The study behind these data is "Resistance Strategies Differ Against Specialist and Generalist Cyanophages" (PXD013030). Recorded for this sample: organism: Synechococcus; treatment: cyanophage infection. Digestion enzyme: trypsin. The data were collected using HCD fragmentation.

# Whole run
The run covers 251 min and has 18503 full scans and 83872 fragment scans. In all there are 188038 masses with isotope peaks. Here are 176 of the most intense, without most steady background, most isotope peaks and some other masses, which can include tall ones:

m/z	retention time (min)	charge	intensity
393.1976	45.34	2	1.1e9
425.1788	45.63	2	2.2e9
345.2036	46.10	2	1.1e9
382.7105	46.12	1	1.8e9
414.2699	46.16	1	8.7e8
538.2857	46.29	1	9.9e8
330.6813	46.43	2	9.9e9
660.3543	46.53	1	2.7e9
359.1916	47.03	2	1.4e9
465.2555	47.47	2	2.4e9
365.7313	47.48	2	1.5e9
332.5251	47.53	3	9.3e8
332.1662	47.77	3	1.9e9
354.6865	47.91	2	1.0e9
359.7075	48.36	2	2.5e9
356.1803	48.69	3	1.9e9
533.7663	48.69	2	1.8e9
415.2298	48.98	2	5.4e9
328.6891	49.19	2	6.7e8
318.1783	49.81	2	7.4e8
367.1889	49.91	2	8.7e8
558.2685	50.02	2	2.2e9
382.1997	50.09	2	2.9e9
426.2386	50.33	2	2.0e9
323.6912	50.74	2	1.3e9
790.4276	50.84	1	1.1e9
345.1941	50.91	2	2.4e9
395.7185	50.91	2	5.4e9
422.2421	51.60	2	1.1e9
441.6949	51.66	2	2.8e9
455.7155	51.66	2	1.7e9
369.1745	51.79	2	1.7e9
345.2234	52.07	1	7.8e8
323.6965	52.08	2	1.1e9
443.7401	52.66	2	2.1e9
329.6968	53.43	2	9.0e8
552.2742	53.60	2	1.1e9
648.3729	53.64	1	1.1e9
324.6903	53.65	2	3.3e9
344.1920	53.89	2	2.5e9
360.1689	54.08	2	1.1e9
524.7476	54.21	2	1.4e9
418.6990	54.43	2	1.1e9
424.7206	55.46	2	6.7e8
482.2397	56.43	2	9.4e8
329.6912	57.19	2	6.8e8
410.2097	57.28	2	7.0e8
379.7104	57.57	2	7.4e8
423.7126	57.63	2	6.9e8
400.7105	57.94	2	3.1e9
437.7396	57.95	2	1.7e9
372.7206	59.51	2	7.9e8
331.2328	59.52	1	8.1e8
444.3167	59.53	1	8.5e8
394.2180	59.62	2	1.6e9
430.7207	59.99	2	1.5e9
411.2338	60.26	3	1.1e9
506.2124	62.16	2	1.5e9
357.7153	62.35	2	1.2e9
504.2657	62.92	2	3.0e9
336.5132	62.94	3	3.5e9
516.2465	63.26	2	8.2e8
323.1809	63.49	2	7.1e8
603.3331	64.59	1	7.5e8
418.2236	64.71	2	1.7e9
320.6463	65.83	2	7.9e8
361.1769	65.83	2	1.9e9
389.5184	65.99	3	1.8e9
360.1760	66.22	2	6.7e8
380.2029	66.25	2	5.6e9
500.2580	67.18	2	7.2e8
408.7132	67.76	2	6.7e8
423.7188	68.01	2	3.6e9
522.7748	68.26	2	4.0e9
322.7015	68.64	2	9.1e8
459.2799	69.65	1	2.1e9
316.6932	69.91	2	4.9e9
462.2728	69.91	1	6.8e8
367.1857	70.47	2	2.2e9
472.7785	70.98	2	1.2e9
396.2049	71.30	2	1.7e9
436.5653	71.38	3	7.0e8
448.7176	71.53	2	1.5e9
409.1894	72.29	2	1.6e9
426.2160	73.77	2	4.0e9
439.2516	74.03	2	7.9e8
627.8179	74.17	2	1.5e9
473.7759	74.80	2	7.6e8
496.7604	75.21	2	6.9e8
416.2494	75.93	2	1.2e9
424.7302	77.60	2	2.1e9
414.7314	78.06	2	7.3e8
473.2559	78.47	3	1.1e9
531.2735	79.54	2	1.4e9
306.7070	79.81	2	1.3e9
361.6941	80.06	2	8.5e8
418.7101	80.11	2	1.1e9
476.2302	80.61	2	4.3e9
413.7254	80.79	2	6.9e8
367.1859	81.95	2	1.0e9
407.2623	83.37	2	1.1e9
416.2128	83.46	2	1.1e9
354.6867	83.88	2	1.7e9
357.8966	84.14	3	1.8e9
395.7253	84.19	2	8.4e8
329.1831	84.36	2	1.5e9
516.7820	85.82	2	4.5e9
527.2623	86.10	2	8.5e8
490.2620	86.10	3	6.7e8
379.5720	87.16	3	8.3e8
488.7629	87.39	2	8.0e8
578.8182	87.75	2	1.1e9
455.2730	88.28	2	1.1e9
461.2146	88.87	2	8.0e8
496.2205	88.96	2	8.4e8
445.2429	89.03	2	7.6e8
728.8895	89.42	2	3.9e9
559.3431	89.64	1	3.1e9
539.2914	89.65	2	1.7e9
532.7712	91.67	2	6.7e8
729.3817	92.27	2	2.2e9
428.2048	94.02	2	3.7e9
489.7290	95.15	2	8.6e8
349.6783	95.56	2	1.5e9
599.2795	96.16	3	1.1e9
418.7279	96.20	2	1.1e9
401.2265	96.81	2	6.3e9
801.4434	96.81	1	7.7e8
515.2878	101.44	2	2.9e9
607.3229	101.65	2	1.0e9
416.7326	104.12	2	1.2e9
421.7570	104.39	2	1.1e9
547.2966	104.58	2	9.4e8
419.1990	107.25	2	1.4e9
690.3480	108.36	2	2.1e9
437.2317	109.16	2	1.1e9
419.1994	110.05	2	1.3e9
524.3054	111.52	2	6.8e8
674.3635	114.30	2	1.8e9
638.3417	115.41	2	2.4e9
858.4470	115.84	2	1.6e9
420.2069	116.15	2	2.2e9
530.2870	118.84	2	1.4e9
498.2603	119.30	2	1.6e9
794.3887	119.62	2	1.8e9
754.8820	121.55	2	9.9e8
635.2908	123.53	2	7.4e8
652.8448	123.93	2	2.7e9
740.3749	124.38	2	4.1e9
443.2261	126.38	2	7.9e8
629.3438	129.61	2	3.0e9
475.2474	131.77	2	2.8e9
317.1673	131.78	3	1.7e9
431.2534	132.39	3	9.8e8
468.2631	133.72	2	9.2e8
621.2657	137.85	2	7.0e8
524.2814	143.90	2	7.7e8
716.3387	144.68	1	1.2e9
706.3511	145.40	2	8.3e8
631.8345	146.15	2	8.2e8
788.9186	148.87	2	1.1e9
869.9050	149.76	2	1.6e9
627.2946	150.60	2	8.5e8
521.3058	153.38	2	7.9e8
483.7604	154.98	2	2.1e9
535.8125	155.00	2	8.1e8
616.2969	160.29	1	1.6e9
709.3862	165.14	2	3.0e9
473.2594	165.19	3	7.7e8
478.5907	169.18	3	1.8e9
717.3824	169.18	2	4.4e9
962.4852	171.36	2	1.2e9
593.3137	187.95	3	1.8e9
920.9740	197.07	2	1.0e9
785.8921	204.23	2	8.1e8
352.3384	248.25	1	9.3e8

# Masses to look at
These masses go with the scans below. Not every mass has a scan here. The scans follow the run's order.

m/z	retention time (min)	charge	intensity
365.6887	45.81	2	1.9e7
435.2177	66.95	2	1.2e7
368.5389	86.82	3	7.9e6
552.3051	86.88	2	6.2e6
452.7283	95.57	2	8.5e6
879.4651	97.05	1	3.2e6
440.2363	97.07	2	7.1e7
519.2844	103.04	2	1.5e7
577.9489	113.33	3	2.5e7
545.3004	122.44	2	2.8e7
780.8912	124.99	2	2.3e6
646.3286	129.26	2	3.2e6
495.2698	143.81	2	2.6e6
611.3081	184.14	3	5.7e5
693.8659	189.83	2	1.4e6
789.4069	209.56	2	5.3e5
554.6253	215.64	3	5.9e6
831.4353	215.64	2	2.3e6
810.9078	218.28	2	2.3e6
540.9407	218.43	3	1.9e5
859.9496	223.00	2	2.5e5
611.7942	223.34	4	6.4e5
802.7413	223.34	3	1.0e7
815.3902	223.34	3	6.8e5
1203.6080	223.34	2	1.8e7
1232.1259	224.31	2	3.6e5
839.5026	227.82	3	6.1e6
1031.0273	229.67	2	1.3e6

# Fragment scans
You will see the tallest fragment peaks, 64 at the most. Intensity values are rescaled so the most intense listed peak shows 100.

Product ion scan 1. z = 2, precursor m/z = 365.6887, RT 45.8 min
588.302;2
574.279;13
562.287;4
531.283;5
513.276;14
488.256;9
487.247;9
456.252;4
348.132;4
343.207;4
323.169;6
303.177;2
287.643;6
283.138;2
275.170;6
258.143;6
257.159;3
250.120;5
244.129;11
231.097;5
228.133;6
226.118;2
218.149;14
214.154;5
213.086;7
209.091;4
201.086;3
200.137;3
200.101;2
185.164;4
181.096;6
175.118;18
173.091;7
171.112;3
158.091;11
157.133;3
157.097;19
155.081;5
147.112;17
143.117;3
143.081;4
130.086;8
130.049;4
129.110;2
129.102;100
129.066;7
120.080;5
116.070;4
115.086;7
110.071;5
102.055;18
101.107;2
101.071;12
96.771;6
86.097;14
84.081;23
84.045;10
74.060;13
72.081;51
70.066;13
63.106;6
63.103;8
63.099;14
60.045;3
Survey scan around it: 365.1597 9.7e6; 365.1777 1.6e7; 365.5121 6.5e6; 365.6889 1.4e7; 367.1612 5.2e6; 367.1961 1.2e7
Marked peaks: 60.045 -> imm S, 70.066 -> imm P, 72.081 -> imm V, 84.045 -> imm Q-NH3, 84.081 -> imm K-NH3, 101.071 -> imm Q, 101.107 -> imm K, 129.102 -> a2, 130.086 -> y1-NH3, 147.112 -> y1, 157.097 -> b2, 213.086 -> internal PD, 226.118 -> b3-H2O, 244.129 -> b3, 257.159 -> y2-H2O, 258.143 -> y2-NH3, 275.170 -> y2, 287.643 -> y5^2, 323.169 -> b4-H2O, 487.247 -> y4, 574.279 -> y5
Best match: GVSPDQK - probable, 85%

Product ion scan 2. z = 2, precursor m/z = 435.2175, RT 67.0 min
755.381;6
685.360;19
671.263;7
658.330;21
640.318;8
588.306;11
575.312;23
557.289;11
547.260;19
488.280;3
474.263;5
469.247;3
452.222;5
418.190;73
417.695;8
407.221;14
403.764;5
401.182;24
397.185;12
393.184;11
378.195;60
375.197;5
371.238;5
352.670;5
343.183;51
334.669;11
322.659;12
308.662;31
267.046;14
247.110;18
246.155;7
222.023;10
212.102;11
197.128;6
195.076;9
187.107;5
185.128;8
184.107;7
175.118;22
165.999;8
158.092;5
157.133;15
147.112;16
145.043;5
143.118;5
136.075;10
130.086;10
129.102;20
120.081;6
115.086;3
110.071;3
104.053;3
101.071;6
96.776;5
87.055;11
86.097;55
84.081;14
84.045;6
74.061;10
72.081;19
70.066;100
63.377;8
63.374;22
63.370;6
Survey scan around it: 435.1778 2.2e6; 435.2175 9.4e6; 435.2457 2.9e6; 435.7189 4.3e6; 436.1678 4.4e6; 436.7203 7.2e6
Marked peaks: 70.066 -> imm P, 74.061 -> imm T, 87.055 -> a1, 104.053 -> imm M, 184.107 -> a2, 195.076 -> b2-NH3, 212.102 -> b2, 247.110 -> y2, 378.195 -> y7^2, 401.182 -> y4, 452.222 -> b4-NH3, 469.247 -> b4, 557.289 -> y5, 640.318 -> y6-H2O, 658.330 -> y6, 755.381 -> y7
Best match: NPTRPGPM - confident, 98%

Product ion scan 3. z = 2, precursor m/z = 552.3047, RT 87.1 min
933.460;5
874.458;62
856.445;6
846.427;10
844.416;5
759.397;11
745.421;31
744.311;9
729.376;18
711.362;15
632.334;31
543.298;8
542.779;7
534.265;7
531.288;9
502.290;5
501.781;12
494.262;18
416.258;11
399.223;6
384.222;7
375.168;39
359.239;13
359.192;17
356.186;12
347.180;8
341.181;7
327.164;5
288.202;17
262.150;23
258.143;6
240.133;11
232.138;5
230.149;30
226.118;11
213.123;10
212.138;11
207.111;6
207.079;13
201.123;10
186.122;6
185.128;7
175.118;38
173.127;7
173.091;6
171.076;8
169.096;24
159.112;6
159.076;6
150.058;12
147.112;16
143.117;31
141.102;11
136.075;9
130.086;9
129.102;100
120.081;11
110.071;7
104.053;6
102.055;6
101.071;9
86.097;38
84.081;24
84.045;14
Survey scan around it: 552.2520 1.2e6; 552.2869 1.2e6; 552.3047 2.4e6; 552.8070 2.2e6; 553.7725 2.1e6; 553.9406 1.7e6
Marked peaks: 84.045 -> imm E-H2O, 84.081 -> imm K-NH3, 86.097 -> imm L/I, 102.055 -> imm E, 175.118 -> y1, 212.138 -> b2-H2O, 213.123 -> b2-NH3, 230.149 -> b2, 232.138 -> y2, 341.181 -> b3-H2O, 359.192 -> b3, 416.258 -> y4, 501.781 -> y9^2, 531.288 -> y5, 543.298 -> precursor-H2O^2, 632.334 -> y6, 745.421 -> y7, 856.445 -> y8-H2O, 874.458 -> y8
Best match: TKEITDALGR - confident, 99%

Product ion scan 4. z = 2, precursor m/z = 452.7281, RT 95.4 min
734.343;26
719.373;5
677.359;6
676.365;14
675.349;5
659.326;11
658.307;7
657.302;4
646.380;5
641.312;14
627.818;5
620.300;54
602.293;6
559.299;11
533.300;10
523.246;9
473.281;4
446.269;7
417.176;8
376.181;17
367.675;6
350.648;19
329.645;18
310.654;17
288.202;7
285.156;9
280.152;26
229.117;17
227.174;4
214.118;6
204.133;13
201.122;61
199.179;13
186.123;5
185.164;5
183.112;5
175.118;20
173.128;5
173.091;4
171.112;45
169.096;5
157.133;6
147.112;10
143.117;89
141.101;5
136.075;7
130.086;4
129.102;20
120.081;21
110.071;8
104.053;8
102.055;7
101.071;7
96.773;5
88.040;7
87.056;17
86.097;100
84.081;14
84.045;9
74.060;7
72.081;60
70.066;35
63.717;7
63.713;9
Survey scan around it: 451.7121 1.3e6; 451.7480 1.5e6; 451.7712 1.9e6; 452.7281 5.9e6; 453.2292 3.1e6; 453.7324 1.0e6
Marked peaks: 70.066 -> imm P, 72.081 -> imm V, 84.081 -> imm K-NH3, 87.056 -> imm N, 88.040 -> imm D, 120.081 -> imm F, 129.102 -> y1-H2O, 130.086 -> y1-NH3, 143.117 -> a2, 147.112 -> y1, 171.112 -> b2, 186.123 -> y2-H2O, 204.133 -> y2, 214.118 -> internal VN, 285.156 -> b3, 310.654 -> y6^2, 367.675 -> y7^2, 376.181 -> y4, 417.176 -> internal PFGD, 523.246 -> y5, 602.293 -> y6-H2O, 620.300 -> y6, 734.343 -> y7
Best match: AVNPFGDGK - confident, 99%

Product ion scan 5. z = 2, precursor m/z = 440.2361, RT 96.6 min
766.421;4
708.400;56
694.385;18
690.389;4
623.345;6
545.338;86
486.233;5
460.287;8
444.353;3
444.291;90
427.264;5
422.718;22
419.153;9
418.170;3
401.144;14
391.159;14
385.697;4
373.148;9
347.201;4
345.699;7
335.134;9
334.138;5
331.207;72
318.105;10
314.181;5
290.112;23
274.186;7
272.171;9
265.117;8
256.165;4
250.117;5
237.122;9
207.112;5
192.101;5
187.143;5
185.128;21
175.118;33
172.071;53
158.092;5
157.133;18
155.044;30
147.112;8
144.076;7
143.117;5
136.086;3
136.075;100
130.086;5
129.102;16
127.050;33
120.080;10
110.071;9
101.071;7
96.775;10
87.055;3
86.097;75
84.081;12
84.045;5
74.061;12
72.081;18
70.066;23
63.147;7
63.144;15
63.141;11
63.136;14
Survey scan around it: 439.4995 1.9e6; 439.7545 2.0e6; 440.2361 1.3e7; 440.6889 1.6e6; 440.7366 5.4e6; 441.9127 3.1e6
Marked peaks: 72.081 -> imm V, 74.061 -> imm T, 86.097 -> imm L/I, 87.055 -> imm N, 136.075 -> imm Y, 144.076 -> a2, 155.044 -> b2-NH3, 158.092 -> y1-NH3, 172.071 -> b2, 175.118 -> y1, 237.122 -> internal YT-CO, 265.117 -> internal YT, 274.186 -> y2, 314.181 -> y3-NH3, 318.105 -> b3-NH3, 331.207 -> y3, 335.134 -> b3, 345.699 -> y6-H2O^2, 418.170 -> b4-H2O, 419.153 -> b4-NH3, 427.264 -> y4-NH3, 444.291 -> y4, 545.338 -> y5, 690.389 -> y6-H2O, 708.400 -> y6
Best match: GNYTLGVR - confident, 99%

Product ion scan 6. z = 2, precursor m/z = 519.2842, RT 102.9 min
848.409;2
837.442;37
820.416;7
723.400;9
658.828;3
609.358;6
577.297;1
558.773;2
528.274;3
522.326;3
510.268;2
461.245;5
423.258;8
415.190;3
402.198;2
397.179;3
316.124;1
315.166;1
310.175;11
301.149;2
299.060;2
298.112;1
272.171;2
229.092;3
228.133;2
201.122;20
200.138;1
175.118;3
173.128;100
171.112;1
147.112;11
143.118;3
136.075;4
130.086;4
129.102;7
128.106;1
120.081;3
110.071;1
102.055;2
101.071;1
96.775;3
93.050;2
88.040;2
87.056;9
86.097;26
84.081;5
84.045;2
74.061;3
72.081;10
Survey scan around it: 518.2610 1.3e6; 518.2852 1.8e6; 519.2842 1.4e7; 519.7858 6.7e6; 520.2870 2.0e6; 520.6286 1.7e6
Marked peaks: 72.081 -> imm V, 84.081 -> imm K-NH3, 86.097 -> imm L/I, 87.056 -> imm N, 129.102 -> y1-H2O, 130.086 -> y1-NH3, 136.075 -> imm Y, 147.112 -> y1, 173.128 -> a2, 200.138 -> internal LN-CO, 201.122 -> b2, 228.133 -> internal LN, 229.092 -> internal NN, 298.112 -> internal NNS-H2O, 301.149 -> internal NSV, 310.175 -> y2, 315.166 -> b3, 316.124 -> internal NNS, 415.190 -> internal NNSV, 423.258 -> y3, 522.326 -> y4, 609.358 -> y5, 723.400 -> y6, 820.416 -> y7-NH3, 837.442 -> y7
Best match: SLNNSVLYK - confident, 99%

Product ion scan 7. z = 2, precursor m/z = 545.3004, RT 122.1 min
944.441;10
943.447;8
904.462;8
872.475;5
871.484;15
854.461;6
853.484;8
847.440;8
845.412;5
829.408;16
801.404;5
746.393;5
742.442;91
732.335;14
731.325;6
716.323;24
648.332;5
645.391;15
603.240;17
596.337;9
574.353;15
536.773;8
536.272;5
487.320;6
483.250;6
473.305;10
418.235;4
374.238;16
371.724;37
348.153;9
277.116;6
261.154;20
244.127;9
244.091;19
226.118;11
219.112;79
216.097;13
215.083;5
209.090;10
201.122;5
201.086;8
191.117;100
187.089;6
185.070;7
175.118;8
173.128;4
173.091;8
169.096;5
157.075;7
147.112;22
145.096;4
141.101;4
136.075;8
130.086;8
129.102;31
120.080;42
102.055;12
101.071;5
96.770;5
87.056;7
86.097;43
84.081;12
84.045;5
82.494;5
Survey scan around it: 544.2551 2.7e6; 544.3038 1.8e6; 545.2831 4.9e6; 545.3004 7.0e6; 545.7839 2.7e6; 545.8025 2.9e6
Marked peaks: 84.045 -> imm E-H2O, 84.081 -> imm K-NH3, 86.097 -> imm L/I, 87.056 -> imm N, 102.055 -> imm E, 120.080 -> imm F, 129.102 -> y1-H2O, 130.086 -> y1-NH3, 141.101 -> internal PA-CO, 145.096 -> internal AT-CO, 147.112 -> y1, 169.096 -> internal PA, 173.091 -> internal AT, 173.128 -> internal TV-CO, 191.117 -> a2, 201.122 -> internal TV, 219.112 -> b2, 277.116 -> internal FE, 348.153 -> b3, 371.724 -> y7^2, 374.238 -> y3, 473.305 -> y4, 483.250 -> internal PATVN, 574.353 -> y5, 596.337 -> internal PATVNI, 645.391 -> y6, 742.442 -> y7, 854.461 -> y8-NH3, 871.484 -> y8
Best match: AFEPATVNIK - probable, 95%

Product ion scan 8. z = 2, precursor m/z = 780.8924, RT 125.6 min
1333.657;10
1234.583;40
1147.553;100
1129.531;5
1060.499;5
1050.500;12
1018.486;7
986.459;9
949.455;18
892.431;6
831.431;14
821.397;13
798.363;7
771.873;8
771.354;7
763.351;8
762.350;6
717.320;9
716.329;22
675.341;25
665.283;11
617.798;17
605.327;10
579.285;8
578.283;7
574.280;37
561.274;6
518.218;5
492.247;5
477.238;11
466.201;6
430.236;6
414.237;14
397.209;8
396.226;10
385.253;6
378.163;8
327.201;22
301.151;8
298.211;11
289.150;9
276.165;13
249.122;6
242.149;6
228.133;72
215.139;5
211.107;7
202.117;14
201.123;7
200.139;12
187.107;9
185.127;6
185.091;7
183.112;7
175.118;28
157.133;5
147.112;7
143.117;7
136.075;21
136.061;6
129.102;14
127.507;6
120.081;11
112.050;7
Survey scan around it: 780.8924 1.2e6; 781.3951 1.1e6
Marked peaks: 175.118 -> y1, 183.112 -> internal SL-H2O, 185.091 -> internal SP, 187.107 -> internal VS, 200.139 -> a2, 201.123 -> internal SL, 211.107 -> b2-NH3, 228.133 -> b2, 276.165 -> y2, 301.151 -> internal NVS, 327.201 -> b3, 396.226 -> b4-H2O, 397.209 -> b4-NH3, 414.237 -> b4, 574.280 -> y11^2, 605.327 -> y5, 617.798 -> y12^2, 821.397 -> y7, 892.431 -> y8, 949.455 -> y9, 1050.500 -> y10, 1147.553 -> y11, 1234.583 -> y12, 1333.657 -> y13
Best match: LNVSPTGATDSLETR - confident, 99%

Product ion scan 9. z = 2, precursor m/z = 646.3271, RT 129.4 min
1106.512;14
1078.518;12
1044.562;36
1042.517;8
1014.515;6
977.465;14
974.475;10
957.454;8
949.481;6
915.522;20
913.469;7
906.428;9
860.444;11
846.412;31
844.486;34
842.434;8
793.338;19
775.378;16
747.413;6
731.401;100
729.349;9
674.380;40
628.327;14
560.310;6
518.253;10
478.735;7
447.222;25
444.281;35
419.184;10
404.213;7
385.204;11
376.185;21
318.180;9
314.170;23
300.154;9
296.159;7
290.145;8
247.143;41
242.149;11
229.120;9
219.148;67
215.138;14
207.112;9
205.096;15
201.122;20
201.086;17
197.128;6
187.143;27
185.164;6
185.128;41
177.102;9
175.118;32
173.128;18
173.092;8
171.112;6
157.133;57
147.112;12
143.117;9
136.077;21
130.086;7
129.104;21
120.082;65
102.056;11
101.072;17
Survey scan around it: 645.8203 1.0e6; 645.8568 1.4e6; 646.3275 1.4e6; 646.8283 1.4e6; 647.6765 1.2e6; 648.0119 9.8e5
Marked peaks: 120.082 -> imm F, 130.086 -> y1-NH3, 147.112 -> y1, 177.102 -> a2, 205.096 -> b2, 318.180 -> b3, 444.281 -> y4, 478.735 -> y9-H2O^2, 628.327 -> y6-H2O, 775.378 -> y7, 846.412 -> y8, 957.454 -> y9-NH3, 974.475 -> y9
Best match: FGLQAESDPSLK - confident, 99%
Probable co-eluting peptide: FVEALGPTVTTR (2+, m/z 645.85): 175.118 -> y1, 247.143 -> b2, 376.185 -> b3, 447.222 -> b4, 674.380 -> y6, 731.401 -> y7, 844.486 -> y8, 915.522 -> y9, 1044.562 -> y10

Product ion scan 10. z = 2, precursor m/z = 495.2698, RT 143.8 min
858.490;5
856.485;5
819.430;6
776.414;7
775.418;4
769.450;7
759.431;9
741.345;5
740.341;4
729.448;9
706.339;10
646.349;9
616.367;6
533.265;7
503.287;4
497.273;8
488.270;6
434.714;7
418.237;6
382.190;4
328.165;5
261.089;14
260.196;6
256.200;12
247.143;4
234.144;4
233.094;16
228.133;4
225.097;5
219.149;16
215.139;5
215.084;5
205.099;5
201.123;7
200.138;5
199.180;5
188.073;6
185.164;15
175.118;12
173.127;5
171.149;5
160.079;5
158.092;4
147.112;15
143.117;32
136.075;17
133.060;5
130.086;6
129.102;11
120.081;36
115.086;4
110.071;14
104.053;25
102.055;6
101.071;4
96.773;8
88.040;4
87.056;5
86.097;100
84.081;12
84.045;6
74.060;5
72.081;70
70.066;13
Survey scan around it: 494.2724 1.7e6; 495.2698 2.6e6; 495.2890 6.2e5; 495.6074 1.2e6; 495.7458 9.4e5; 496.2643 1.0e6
Marked peaks: 84.045 -> imm E-H2O, 84.081 -> imm K-NH3, 86.097 -> imm L/I, 87.056 -> imm N, 102.055 -> imm E, 104.053 -> imm M, 129.102 -> y1-H2O, 130.086 -> y1-NH3, 147.112 -> y1, 233.094 -> a2, 260.196 -> y2, 261.089 -> b2, 616.367 -> y5, 729.448 -> y6, 858.490 -> y7
Best match: MELINEIK - confident, 99%

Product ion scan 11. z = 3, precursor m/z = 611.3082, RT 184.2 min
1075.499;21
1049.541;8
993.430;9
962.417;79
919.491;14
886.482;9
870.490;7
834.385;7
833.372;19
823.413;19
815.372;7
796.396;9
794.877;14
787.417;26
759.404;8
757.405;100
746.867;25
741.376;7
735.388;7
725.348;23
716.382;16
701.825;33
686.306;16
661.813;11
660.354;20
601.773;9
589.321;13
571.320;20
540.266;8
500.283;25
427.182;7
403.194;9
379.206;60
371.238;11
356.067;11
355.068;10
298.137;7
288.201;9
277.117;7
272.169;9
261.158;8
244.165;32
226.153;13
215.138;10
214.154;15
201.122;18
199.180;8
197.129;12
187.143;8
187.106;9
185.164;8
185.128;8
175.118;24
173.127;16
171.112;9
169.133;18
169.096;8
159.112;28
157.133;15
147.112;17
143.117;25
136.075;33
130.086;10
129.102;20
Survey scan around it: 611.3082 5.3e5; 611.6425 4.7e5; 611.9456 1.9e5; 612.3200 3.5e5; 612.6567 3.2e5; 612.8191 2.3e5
Marked peaks: 129.102 -> y1-H2O, 130.086 -> y1-NH3, 147.112 -> y1, 201.122 -> y2-NH3, 298.137 -> internal PAE, 379.206 -> y7^2, 427.182 -> internal PAEE, 540.266 -> internal PAEEL, 589.321 -> y5, 660.354 -> y6, 686.306 -> b6, 757.405 -> y7, 815.372 -> b7-H2O, 833.372 -> b7, 870.490 -> y8, 962.417 -> b8, 1075.499 -> b9
Best match: GEDRDLFELPAEELAK - confident, 99%

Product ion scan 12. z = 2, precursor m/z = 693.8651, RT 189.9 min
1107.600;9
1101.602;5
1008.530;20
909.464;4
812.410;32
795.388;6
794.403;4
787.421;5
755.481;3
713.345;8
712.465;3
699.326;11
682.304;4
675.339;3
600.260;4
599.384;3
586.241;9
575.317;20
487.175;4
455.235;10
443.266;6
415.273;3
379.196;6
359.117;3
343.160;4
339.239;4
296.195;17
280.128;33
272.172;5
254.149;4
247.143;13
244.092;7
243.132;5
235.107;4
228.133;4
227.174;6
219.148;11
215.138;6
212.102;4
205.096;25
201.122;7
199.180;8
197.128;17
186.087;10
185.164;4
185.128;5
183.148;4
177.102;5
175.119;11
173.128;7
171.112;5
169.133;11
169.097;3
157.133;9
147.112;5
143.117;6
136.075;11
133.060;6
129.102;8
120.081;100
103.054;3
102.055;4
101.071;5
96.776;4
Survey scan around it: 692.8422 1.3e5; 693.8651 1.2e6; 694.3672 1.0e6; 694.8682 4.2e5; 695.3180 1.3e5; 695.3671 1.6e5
Marked peaks: 101.071 -> imm Q, 120.081 -> imm F, 133.060 -> y2, 169.133 -> internal VP-CO, 177.102 -> internal FG-CO, 197.128 -> internal VP, 199.180 -> a2, 205.096 -> internal FG, 219.148 -> internal VF-CO, 227.174 -> b2, 228.133 -> internal QV, 244.092 -> internal DQ, 247.143 -> internal VF, 280.128 -> y3, 296.195 -> internal VPV, 343.160 -> internal DQV, 359.117 -> internal DQD, 379.196 -> y4, 443.266 -> internal PVVF, 487.175 -> internal DQDQ, 575.317 -> y6, 713.345 -> b6, 794.403 -> b7-H2O, 795.388 -> b7-NH3, 812.410 -> b7, 909.464 -> b8, 1008.530 -> b9, 1107.600 -> b10
Best match: LIDQDQVPVVFGG - confident, 99%

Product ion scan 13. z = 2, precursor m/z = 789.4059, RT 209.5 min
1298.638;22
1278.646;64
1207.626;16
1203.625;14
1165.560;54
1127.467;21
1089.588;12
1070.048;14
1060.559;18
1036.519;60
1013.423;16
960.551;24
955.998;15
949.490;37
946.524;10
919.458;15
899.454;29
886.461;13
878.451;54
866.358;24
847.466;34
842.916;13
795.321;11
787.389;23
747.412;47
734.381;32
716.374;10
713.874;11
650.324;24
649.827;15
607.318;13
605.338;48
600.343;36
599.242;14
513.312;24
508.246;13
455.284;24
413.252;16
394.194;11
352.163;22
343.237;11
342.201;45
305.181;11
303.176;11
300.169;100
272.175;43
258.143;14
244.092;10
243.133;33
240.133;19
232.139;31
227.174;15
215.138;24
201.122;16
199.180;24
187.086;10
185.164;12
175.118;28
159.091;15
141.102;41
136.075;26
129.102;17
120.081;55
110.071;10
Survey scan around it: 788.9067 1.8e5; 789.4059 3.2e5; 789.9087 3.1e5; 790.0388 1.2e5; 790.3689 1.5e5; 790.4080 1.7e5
Marked peaks: 120.081 -> imm F, 159.091 -> imm W, 175.118 -> y1, 240.133 -> internal PAA, 272.175 -> a2, 300.169 -> b2, 413.252 -> b3, 513.312 -> y5, 600.343 -> y6, 747.412 -> y7, 878.451 -> y8, 949.490 -> y9, 1036.519 -> y10, 1165.560 -> y11, 1278.646 -> y12
Best match: IWLESAMFSPAAVR - confident, 99%
Probable co-eluting peptide: LLDLLLEEKPDSIVHFAEQR (3+, m/z 789.10): 227.174 -> b2, 303.176 -> y2, 342.201 -> b3, 455.284 -> b4, 650.324 -> y5, 1298.638 -> y11

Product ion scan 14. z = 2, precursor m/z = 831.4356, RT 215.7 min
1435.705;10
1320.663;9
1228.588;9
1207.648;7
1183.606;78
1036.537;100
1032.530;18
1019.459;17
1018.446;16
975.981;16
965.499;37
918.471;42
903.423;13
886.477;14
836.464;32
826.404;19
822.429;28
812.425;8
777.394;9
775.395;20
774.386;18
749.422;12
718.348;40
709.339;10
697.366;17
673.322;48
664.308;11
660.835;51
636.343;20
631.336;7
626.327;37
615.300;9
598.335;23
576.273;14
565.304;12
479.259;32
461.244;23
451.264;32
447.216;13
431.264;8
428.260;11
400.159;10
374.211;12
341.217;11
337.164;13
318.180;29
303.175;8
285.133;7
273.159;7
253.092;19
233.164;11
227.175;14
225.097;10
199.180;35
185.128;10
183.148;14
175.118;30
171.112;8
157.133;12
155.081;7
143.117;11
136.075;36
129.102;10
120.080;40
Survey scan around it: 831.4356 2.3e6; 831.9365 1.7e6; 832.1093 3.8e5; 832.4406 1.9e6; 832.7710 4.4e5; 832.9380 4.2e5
Marked peaks: 120.080 -> imm F, 136.075 -> imm Y, 157.133 -> internal IA-CO, 175.118 -> y1, 185.128 -> internal IA, 199.180 -> a2, 225.097 -> internal DH-CO, 227.175 -> b2, 253.092 -> internal DH, 285.133 -> internal HF, 400.159 -> internal DHF, 451.264 -> y3, 461.244 -> b4-H2O, 479.259 -> b4, 565.304 -> y4, 598.335 -> a5, 626.327 -> b5, 636.343 -> y5, 660.835 -> y11^2, 697.366 -> b6, 709.339 -> y12-H2O^2, 718.348 -> y12^2, 749.422 -> y6, 822.429 -> precursor-H2O^2, 826.404 -> b7, 836.464 -> y7, 965.499 -> y8, 1036.537 -> y9, 1183.606 -> y10, 1320.663 -> y11
Best match: LLDHFAESIANYLR - confident, 99%

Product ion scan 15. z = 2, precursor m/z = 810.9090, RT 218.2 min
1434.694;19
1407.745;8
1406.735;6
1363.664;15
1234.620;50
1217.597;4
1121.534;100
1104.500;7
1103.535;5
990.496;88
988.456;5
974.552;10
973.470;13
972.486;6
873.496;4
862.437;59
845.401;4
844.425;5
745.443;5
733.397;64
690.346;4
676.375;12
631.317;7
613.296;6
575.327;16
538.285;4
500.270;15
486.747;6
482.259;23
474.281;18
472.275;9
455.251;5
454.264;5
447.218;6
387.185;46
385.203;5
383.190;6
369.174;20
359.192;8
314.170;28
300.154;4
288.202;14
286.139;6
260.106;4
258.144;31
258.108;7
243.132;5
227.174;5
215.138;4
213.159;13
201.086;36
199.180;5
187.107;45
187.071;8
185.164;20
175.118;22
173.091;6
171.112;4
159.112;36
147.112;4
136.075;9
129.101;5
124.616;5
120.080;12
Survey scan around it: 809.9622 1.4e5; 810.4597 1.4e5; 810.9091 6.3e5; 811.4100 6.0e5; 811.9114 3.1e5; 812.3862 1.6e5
Marked peaks: 159.112 -> a2, 171.112 -> internal VA, 173.091 -> internal AE-CO, 175.118 -> y1, 187.071 -> internal EG, 187.107 -> b2, 201.086 -> internal AE, 215.138 -> internal EL-CO, 243.132 -> internal EL, 258.108 -> internal QE, 258.144 -> b3, 260.106 -> internal MQ, 288.202 -> y2, 300.154 -> internal VAE, 314.170 -> internal AEL, 359.192 -> a4, 369.174 -> b4-H2O, 387.185 -> b4, 472.275 -> a5, 474.281 -> y3, 482.259 -> b5-H2O, 486.747 -> y8-H2O^2, 500.270 -> b5, 575.327 -> y4, 613.296 -> b6-H2O, 676.375 -> y5, 733.397 -> y6, 844.425 -> y7-H2O, 862.437 -> y7, 972.486 -> y8-H2O, 973.470 -> y8-NH3, 990.496 -> y8, 1103.535 -> y9-H2O, 1104.500 -> y9-NH3, 1121.534 -> y9, 1217.597 -> y10-NH3, 1234.620 -> y10, 1363.664 -> y11, 1434.694 -> y12
Best match: SVAELMQEGTTWLR - probable, 90%

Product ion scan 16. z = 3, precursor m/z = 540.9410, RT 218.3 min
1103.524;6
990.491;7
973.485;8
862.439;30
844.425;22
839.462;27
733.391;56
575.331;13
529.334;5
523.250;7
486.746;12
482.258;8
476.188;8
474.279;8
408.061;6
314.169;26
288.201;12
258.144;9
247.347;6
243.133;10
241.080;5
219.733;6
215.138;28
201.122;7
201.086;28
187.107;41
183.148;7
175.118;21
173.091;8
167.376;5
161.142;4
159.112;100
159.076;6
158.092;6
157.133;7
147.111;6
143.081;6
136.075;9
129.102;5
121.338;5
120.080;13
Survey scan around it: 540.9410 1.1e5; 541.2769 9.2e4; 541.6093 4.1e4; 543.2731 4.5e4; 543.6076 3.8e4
The same neutral mass as scan 15, at another charge and at about the same time. Recurring here: that scan's b3, y1, y2, y3, y4, y6, y7 and y8.
Marked peaks: 158.092 -> y1-NH3, 159.076 -> internal GT, 159.112 -> a2, 173.091 -> internal AE-CO, 175.118 -> y1, 187.107 -> b2, 201.086 -> internal AE, 215.138 -> internal EL-CO, 243.133 -> internal EL, 258.144 -> b3, 288.201 -> y2, 314.169 -> internal AEL, 474.279 -> y3, 482.258 -> b5-H2O, 486.746 -> y8-H2O^2, 575.331 -> y4, 733.391 -> y6, 844.425 -> y7-H2O, 862.439 -> y7, 990.491 -> y8, 1103.524 -> y9-H2O
Best match: SVAELMQEGTTWLR - confident, 99%

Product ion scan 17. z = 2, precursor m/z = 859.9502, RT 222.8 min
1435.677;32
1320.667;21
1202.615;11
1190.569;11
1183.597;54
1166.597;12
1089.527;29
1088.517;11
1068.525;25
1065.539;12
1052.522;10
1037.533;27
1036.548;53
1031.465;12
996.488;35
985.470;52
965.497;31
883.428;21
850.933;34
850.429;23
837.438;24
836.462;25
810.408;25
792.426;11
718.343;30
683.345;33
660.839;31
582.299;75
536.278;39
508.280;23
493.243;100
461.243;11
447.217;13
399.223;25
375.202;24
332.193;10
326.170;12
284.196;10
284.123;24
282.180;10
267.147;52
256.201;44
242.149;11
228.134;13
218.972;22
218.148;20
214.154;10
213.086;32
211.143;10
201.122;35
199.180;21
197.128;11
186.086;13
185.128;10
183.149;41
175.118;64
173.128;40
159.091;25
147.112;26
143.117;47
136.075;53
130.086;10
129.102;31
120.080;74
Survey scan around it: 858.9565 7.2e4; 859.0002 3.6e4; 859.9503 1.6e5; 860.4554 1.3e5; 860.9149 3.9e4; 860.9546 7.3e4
Against scan 14, the neutral mass is about 57.03 Da heavier. Shared peaks include scan 14's y1, y7, y8, y9, y10, y11, y11^2 and y12^2. Moved by the same mass: that scan's b2 to 284.196, b4 to 536.278, b5 to 683.345, b7 to 883.428.
Marked peaks: 120.080 -> imm F, 136.075 -> imm Y, 143.117 -> a1, 173.128 -> internal SI-CO, 175.118 -> y1, 185.128 -> internal IA, 186.086 -> internal AN, 201.122 -> internal SI, 256.201 -> a2, 284.196 -> b2, 399.223 -> b3, 536.278 -> b4, 660.839 -> y11^2, 683.345 -> b5, 718.343 -> y12^2, 836.462 -> y7, 850.933 -> precursor-H2O^2, 883.428 -> b7, 965.497 -> y8, 1036.548 -> y9, 1065.539 -> b9-H2O, 1166.597 -> y10-NH3, 1183.597 -> y10, 1320.667 -> y11, 1435.677 -> y12
Best match: [Carbamidomethyl]-LLDHFAESIANYLR - possible, 60%

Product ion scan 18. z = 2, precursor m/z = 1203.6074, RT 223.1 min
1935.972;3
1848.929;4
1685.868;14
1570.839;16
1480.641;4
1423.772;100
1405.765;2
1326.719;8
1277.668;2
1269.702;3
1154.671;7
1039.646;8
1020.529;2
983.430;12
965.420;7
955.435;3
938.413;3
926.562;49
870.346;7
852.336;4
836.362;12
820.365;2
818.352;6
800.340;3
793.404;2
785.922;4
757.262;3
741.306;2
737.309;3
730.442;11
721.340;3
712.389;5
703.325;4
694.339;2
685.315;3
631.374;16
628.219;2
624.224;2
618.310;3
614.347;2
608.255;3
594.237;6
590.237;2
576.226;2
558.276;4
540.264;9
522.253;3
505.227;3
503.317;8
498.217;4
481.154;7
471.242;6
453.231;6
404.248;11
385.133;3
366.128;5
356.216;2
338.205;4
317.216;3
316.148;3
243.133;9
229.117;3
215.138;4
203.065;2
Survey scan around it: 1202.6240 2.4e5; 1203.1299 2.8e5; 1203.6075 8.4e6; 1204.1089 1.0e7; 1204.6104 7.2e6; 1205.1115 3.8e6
Marked peaks: 203.065 -> internal DS, 215.138 -> a2, 229.117 -> internal LD, 243.133 -> b2, 316.148 -> internal LDS, 317.216 -> y3, 338.205 -> b3-H2O, 356.216 -> b3, 366.128 -> internal DSY, 385.133 -> internal PGDD, 404.248 -> y4, 453.231 -> b4-H2O, 471.242 -> b4, 481.154 -> internal DSYD, 498.217 -> internal PGDDI, 503.317 -> y5, 540.264 -> b5-H2O, 558.276 -> b5, 614.347 -> y6-NH3, 631.374 -> y6, 703.325 -> b6-H2O, 712.389 -> y14^2, 721.340 -> b6, 730.442 -> y7, 785.922 -> y15^2, 818.352 -> b7-H2O, 836.362 -> b7, 926.562 -> y9, 955.435 -> a8, 965.420 -> b8-H2O, 983.430 -> b8, 1039.646 -> y10, 1154.671 -> y11, 1269.702 -> y12, 1326.719 -> y13, 1405.765 -> y14-H2O, 1423.772 -> y14, 1480.641 -> b13, 1570.839 -> y15, 1685.868 -> y16, 1848.929 -> y17, 1935.972 -> y18
Best match: ELLDSYDFPGDDIPVVQVSGLK - confident, 99%

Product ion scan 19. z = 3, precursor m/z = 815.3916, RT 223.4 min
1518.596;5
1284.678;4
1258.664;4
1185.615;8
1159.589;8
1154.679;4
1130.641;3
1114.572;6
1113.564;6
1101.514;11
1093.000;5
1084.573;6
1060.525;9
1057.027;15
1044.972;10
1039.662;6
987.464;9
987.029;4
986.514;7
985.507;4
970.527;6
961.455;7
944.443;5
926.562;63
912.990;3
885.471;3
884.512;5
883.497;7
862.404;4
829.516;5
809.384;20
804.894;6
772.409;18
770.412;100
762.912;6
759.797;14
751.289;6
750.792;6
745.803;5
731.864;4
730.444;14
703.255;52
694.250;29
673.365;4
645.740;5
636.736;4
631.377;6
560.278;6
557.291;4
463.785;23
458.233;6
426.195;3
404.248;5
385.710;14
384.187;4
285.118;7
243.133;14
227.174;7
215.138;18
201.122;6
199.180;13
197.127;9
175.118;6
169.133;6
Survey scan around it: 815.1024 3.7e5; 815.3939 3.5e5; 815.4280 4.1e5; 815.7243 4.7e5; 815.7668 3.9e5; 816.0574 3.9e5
Relative to scan 18, this peptide measures about 37.95 Da heavier. The peaks in common include scan 18's b2, y4, y6, y7, y9, y10 and y11. Moved by the same mass: scan 18's b13 to 1518.596.
Marked peaks: 215.138 -> a2, 243.133 -> b2, 404.248 -> y4, 463.785 -> y9^2, 631.377 -> y6, 730.444 -> y7, 809.384 -> precursor-H2O^3, 829.516 -> y8, 862.404 -> y16^2, 926.562 -> y9, 987.464 -> y18^2, 1039.662 -> y10, 1044.972 -> y19^2, 1093.000 -> y20-NH3^2, 1101.514 -> y20^2, 1154.679 -> y11, 1518.596 -> b13
Best match: ELLDSYDFPGDDIPVVQVSGLK and a potassium ion in place of a proton (+37.956 Da), position not fixed by the fragments - probable, 90%

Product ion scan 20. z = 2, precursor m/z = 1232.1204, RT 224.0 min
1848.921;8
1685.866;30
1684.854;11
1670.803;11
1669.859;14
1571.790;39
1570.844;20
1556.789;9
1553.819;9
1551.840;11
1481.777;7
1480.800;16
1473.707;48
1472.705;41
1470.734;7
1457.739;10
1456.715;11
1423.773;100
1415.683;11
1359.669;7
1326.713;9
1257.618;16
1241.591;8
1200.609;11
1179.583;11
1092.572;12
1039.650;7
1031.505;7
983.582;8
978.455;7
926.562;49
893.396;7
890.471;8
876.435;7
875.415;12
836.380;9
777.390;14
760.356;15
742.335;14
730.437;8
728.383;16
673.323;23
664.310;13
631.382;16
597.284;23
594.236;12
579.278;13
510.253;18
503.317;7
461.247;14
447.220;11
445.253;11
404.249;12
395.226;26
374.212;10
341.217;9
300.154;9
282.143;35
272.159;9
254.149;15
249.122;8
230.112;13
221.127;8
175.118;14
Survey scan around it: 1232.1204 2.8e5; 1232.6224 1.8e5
Relative to scan 18, this peptide measures about 57.03 Da heavier. The peaks in common include scan 18's y7, y9, y10, y13, y14, y15, y16 and y17. Shifted by that mass: that scan's b2 to 300.154, b7 to 893.396.
Marked peaks: 272.159 -> a2, 282.143 -> b2-H2O, 300.154 -> b2, 395.226 -> b3-H2O, 404.249 -> y4, 503.317 -> y5, 510.253 -> b4-H2O, 597.284 -> b5-H2O, 631.382 -> y6, 730.437 -> y7, 760.356 -> b6-H2O, 893.396 -> b7, 926.562 -> y9, 1039.650 -> y10, 1326.713 -> y13, 1423.773 -> y14, 1553.819 -> y15-NH3, 1570.844 -> y15, 1685.866 -> y16, 1848.921 -> y17
Best match: E[Carbamidomethyl]LLDSYDFPGDDIPVVQVSGLK - possible, 55%; or [Carbamidomethyl]-ELLDSYDFPGDDIPVVQVSGLK - unlikely, 10%

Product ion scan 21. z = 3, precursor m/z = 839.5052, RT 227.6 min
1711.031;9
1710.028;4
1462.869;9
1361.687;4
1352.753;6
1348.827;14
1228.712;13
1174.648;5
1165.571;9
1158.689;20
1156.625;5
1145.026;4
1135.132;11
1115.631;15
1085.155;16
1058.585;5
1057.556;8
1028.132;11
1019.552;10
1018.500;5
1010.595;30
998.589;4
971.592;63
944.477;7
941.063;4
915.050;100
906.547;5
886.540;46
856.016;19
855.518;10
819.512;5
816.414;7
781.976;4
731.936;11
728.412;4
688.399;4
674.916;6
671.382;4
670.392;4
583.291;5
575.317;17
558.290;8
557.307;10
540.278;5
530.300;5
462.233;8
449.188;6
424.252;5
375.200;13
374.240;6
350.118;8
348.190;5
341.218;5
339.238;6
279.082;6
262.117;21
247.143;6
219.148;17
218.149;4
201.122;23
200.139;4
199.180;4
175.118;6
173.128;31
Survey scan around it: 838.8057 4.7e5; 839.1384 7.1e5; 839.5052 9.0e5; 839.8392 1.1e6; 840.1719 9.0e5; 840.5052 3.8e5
Marked peaks: 173.128 -> a2, 200.139 -> y2-H2O, 201.122 -> b2, 218.149 -> y2, 219.148 -> internal VF-CO, 247.143 -> internal VF, 262.117 -> internal FN, 339.238 -> internal PLK, 341.218 -> internal NLL, 348.190 -> b3, 374.240 -> y4, 375.200 -> internal FNL, 424.252 -> internal PLVN, 462.233 -> b4, 557.307 -> b5-H2O, 558.290 -> b5-NH3, 575.317 -> b5, 670.392 -> b6-H2O, 674.916 -> y13^2, 688.399 -> b6, 731.936 -> y14^2, 886.540 -> y17^2, 915.050 -> y18^2, 971.592 -> y19^2, 1010.595 -> y10, 1028.132 -> y20^2, 1085.155 -> y21^2, 1158.689 -> y22^2, 1348.827 -> y13, 1462.869 -> y14
Best match: TVFNLLGPLVNPLKPQAQVLGVAK - probable, 90%
Probable co-eluting peptide: RLPNFFENFPVVLQDEQGIVR (3+, m/z 839.78): 175.118 -> y1, 816.414 -> y7, 944.477 -> y8, 1018.500 -> b8, 1057.556 -> y9, 1156.625 -> y10, 1165.571 -> b9, 1352.753 -> y12, 1361.687 -> b11

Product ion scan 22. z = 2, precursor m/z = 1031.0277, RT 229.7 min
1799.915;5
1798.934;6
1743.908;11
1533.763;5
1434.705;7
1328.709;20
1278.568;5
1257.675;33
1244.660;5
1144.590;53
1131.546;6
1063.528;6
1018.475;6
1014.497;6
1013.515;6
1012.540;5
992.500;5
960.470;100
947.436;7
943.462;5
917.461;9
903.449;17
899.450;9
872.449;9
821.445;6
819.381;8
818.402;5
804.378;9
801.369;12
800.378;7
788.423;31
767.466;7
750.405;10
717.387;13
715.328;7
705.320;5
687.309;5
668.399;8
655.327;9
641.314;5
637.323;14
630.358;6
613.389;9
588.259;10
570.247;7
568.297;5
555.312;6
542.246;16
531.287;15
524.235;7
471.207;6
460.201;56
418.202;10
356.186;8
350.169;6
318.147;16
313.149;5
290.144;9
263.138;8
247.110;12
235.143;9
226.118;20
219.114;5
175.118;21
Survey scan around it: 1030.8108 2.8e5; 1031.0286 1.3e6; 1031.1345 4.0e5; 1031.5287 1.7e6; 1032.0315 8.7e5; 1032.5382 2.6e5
Marked peaks: 219.114 -> a2, 247.110 -> b2, 318.147 -> b3, 872.449 -> y15^2, 992.500 -> y8, 1063.528 -> y9, 1434.705 -> y12, 1533.763 -> y13, 1743.908 -> y15
Best match: M[Oxidation]VAPIVEEIAKEFDGQIK[Formyl] - unlikely, 30%; or M[Oxidation]VAPIVEEIAK[Formyl]EFDGQIK - unlikely, 10%

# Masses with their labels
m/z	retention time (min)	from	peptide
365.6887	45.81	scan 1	GVSPDQK
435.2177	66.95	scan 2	NPTRPGPM
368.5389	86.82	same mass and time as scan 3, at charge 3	TKEITDALGR
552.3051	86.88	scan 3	TKEITDALGR
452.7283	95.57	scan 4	AVNPFGDGK
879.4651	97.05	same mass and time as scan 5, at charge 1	GNYTLGVR
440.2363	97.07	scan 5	GNYTLGVR
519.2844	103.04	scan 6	SLNNSVLYK
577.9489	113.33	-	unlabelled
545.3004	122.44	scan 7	AFEPATVNIK
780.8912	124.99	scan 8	LNVSPTGATDSLETR
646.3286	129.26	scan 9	FGLQAESDPSLK
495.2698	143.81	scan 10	MELINEIK
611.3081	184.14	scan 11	GEDRDLFELPAEELAK
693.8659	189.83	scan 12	LIDQDQVPVVFGG
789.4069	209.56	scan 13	IWLESAMFSPAAVR
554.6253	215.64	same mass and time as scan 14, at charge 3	LLDHFAESIANYLR
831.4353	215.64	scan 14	LLDHFAESIANYLR
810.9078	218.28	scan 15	SVAELMQEGTTWLR
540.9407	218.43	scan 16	SVAELMQEGTTWLR
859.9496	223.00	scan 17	[Carbamidomethyl]-LLDHFAESIANYLR (uncertain)
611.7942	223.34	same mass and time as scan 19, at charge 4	ELLDSYDFPGDDIPVVQVSGLK with a potassium ion in place of a proton (+37.956 Da); the site is not settled
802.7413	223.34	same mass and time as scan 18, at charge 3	ELLDSYDFPGDDIPVVQVSGLK
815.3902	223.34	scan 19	ELLDSYDFPGDDIPVVQVSGLK with a potassium ion in place of a proton (+37.956 Da); the site is not settled
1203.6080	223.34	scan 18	ELLDSYDFPGDDIPVVQVSGLK
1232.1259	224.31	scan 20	E[Carbamidomethyl]LLDSYDFPGDDIPVVQVSGLK (uncertain)
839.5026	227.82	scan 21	TVFNLLGPLVNPLKPQAQVLGVAK
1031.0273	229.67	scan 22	M[Oxidation]VAPIVEEIAKEFDGQIK[Formyl] (only a guess)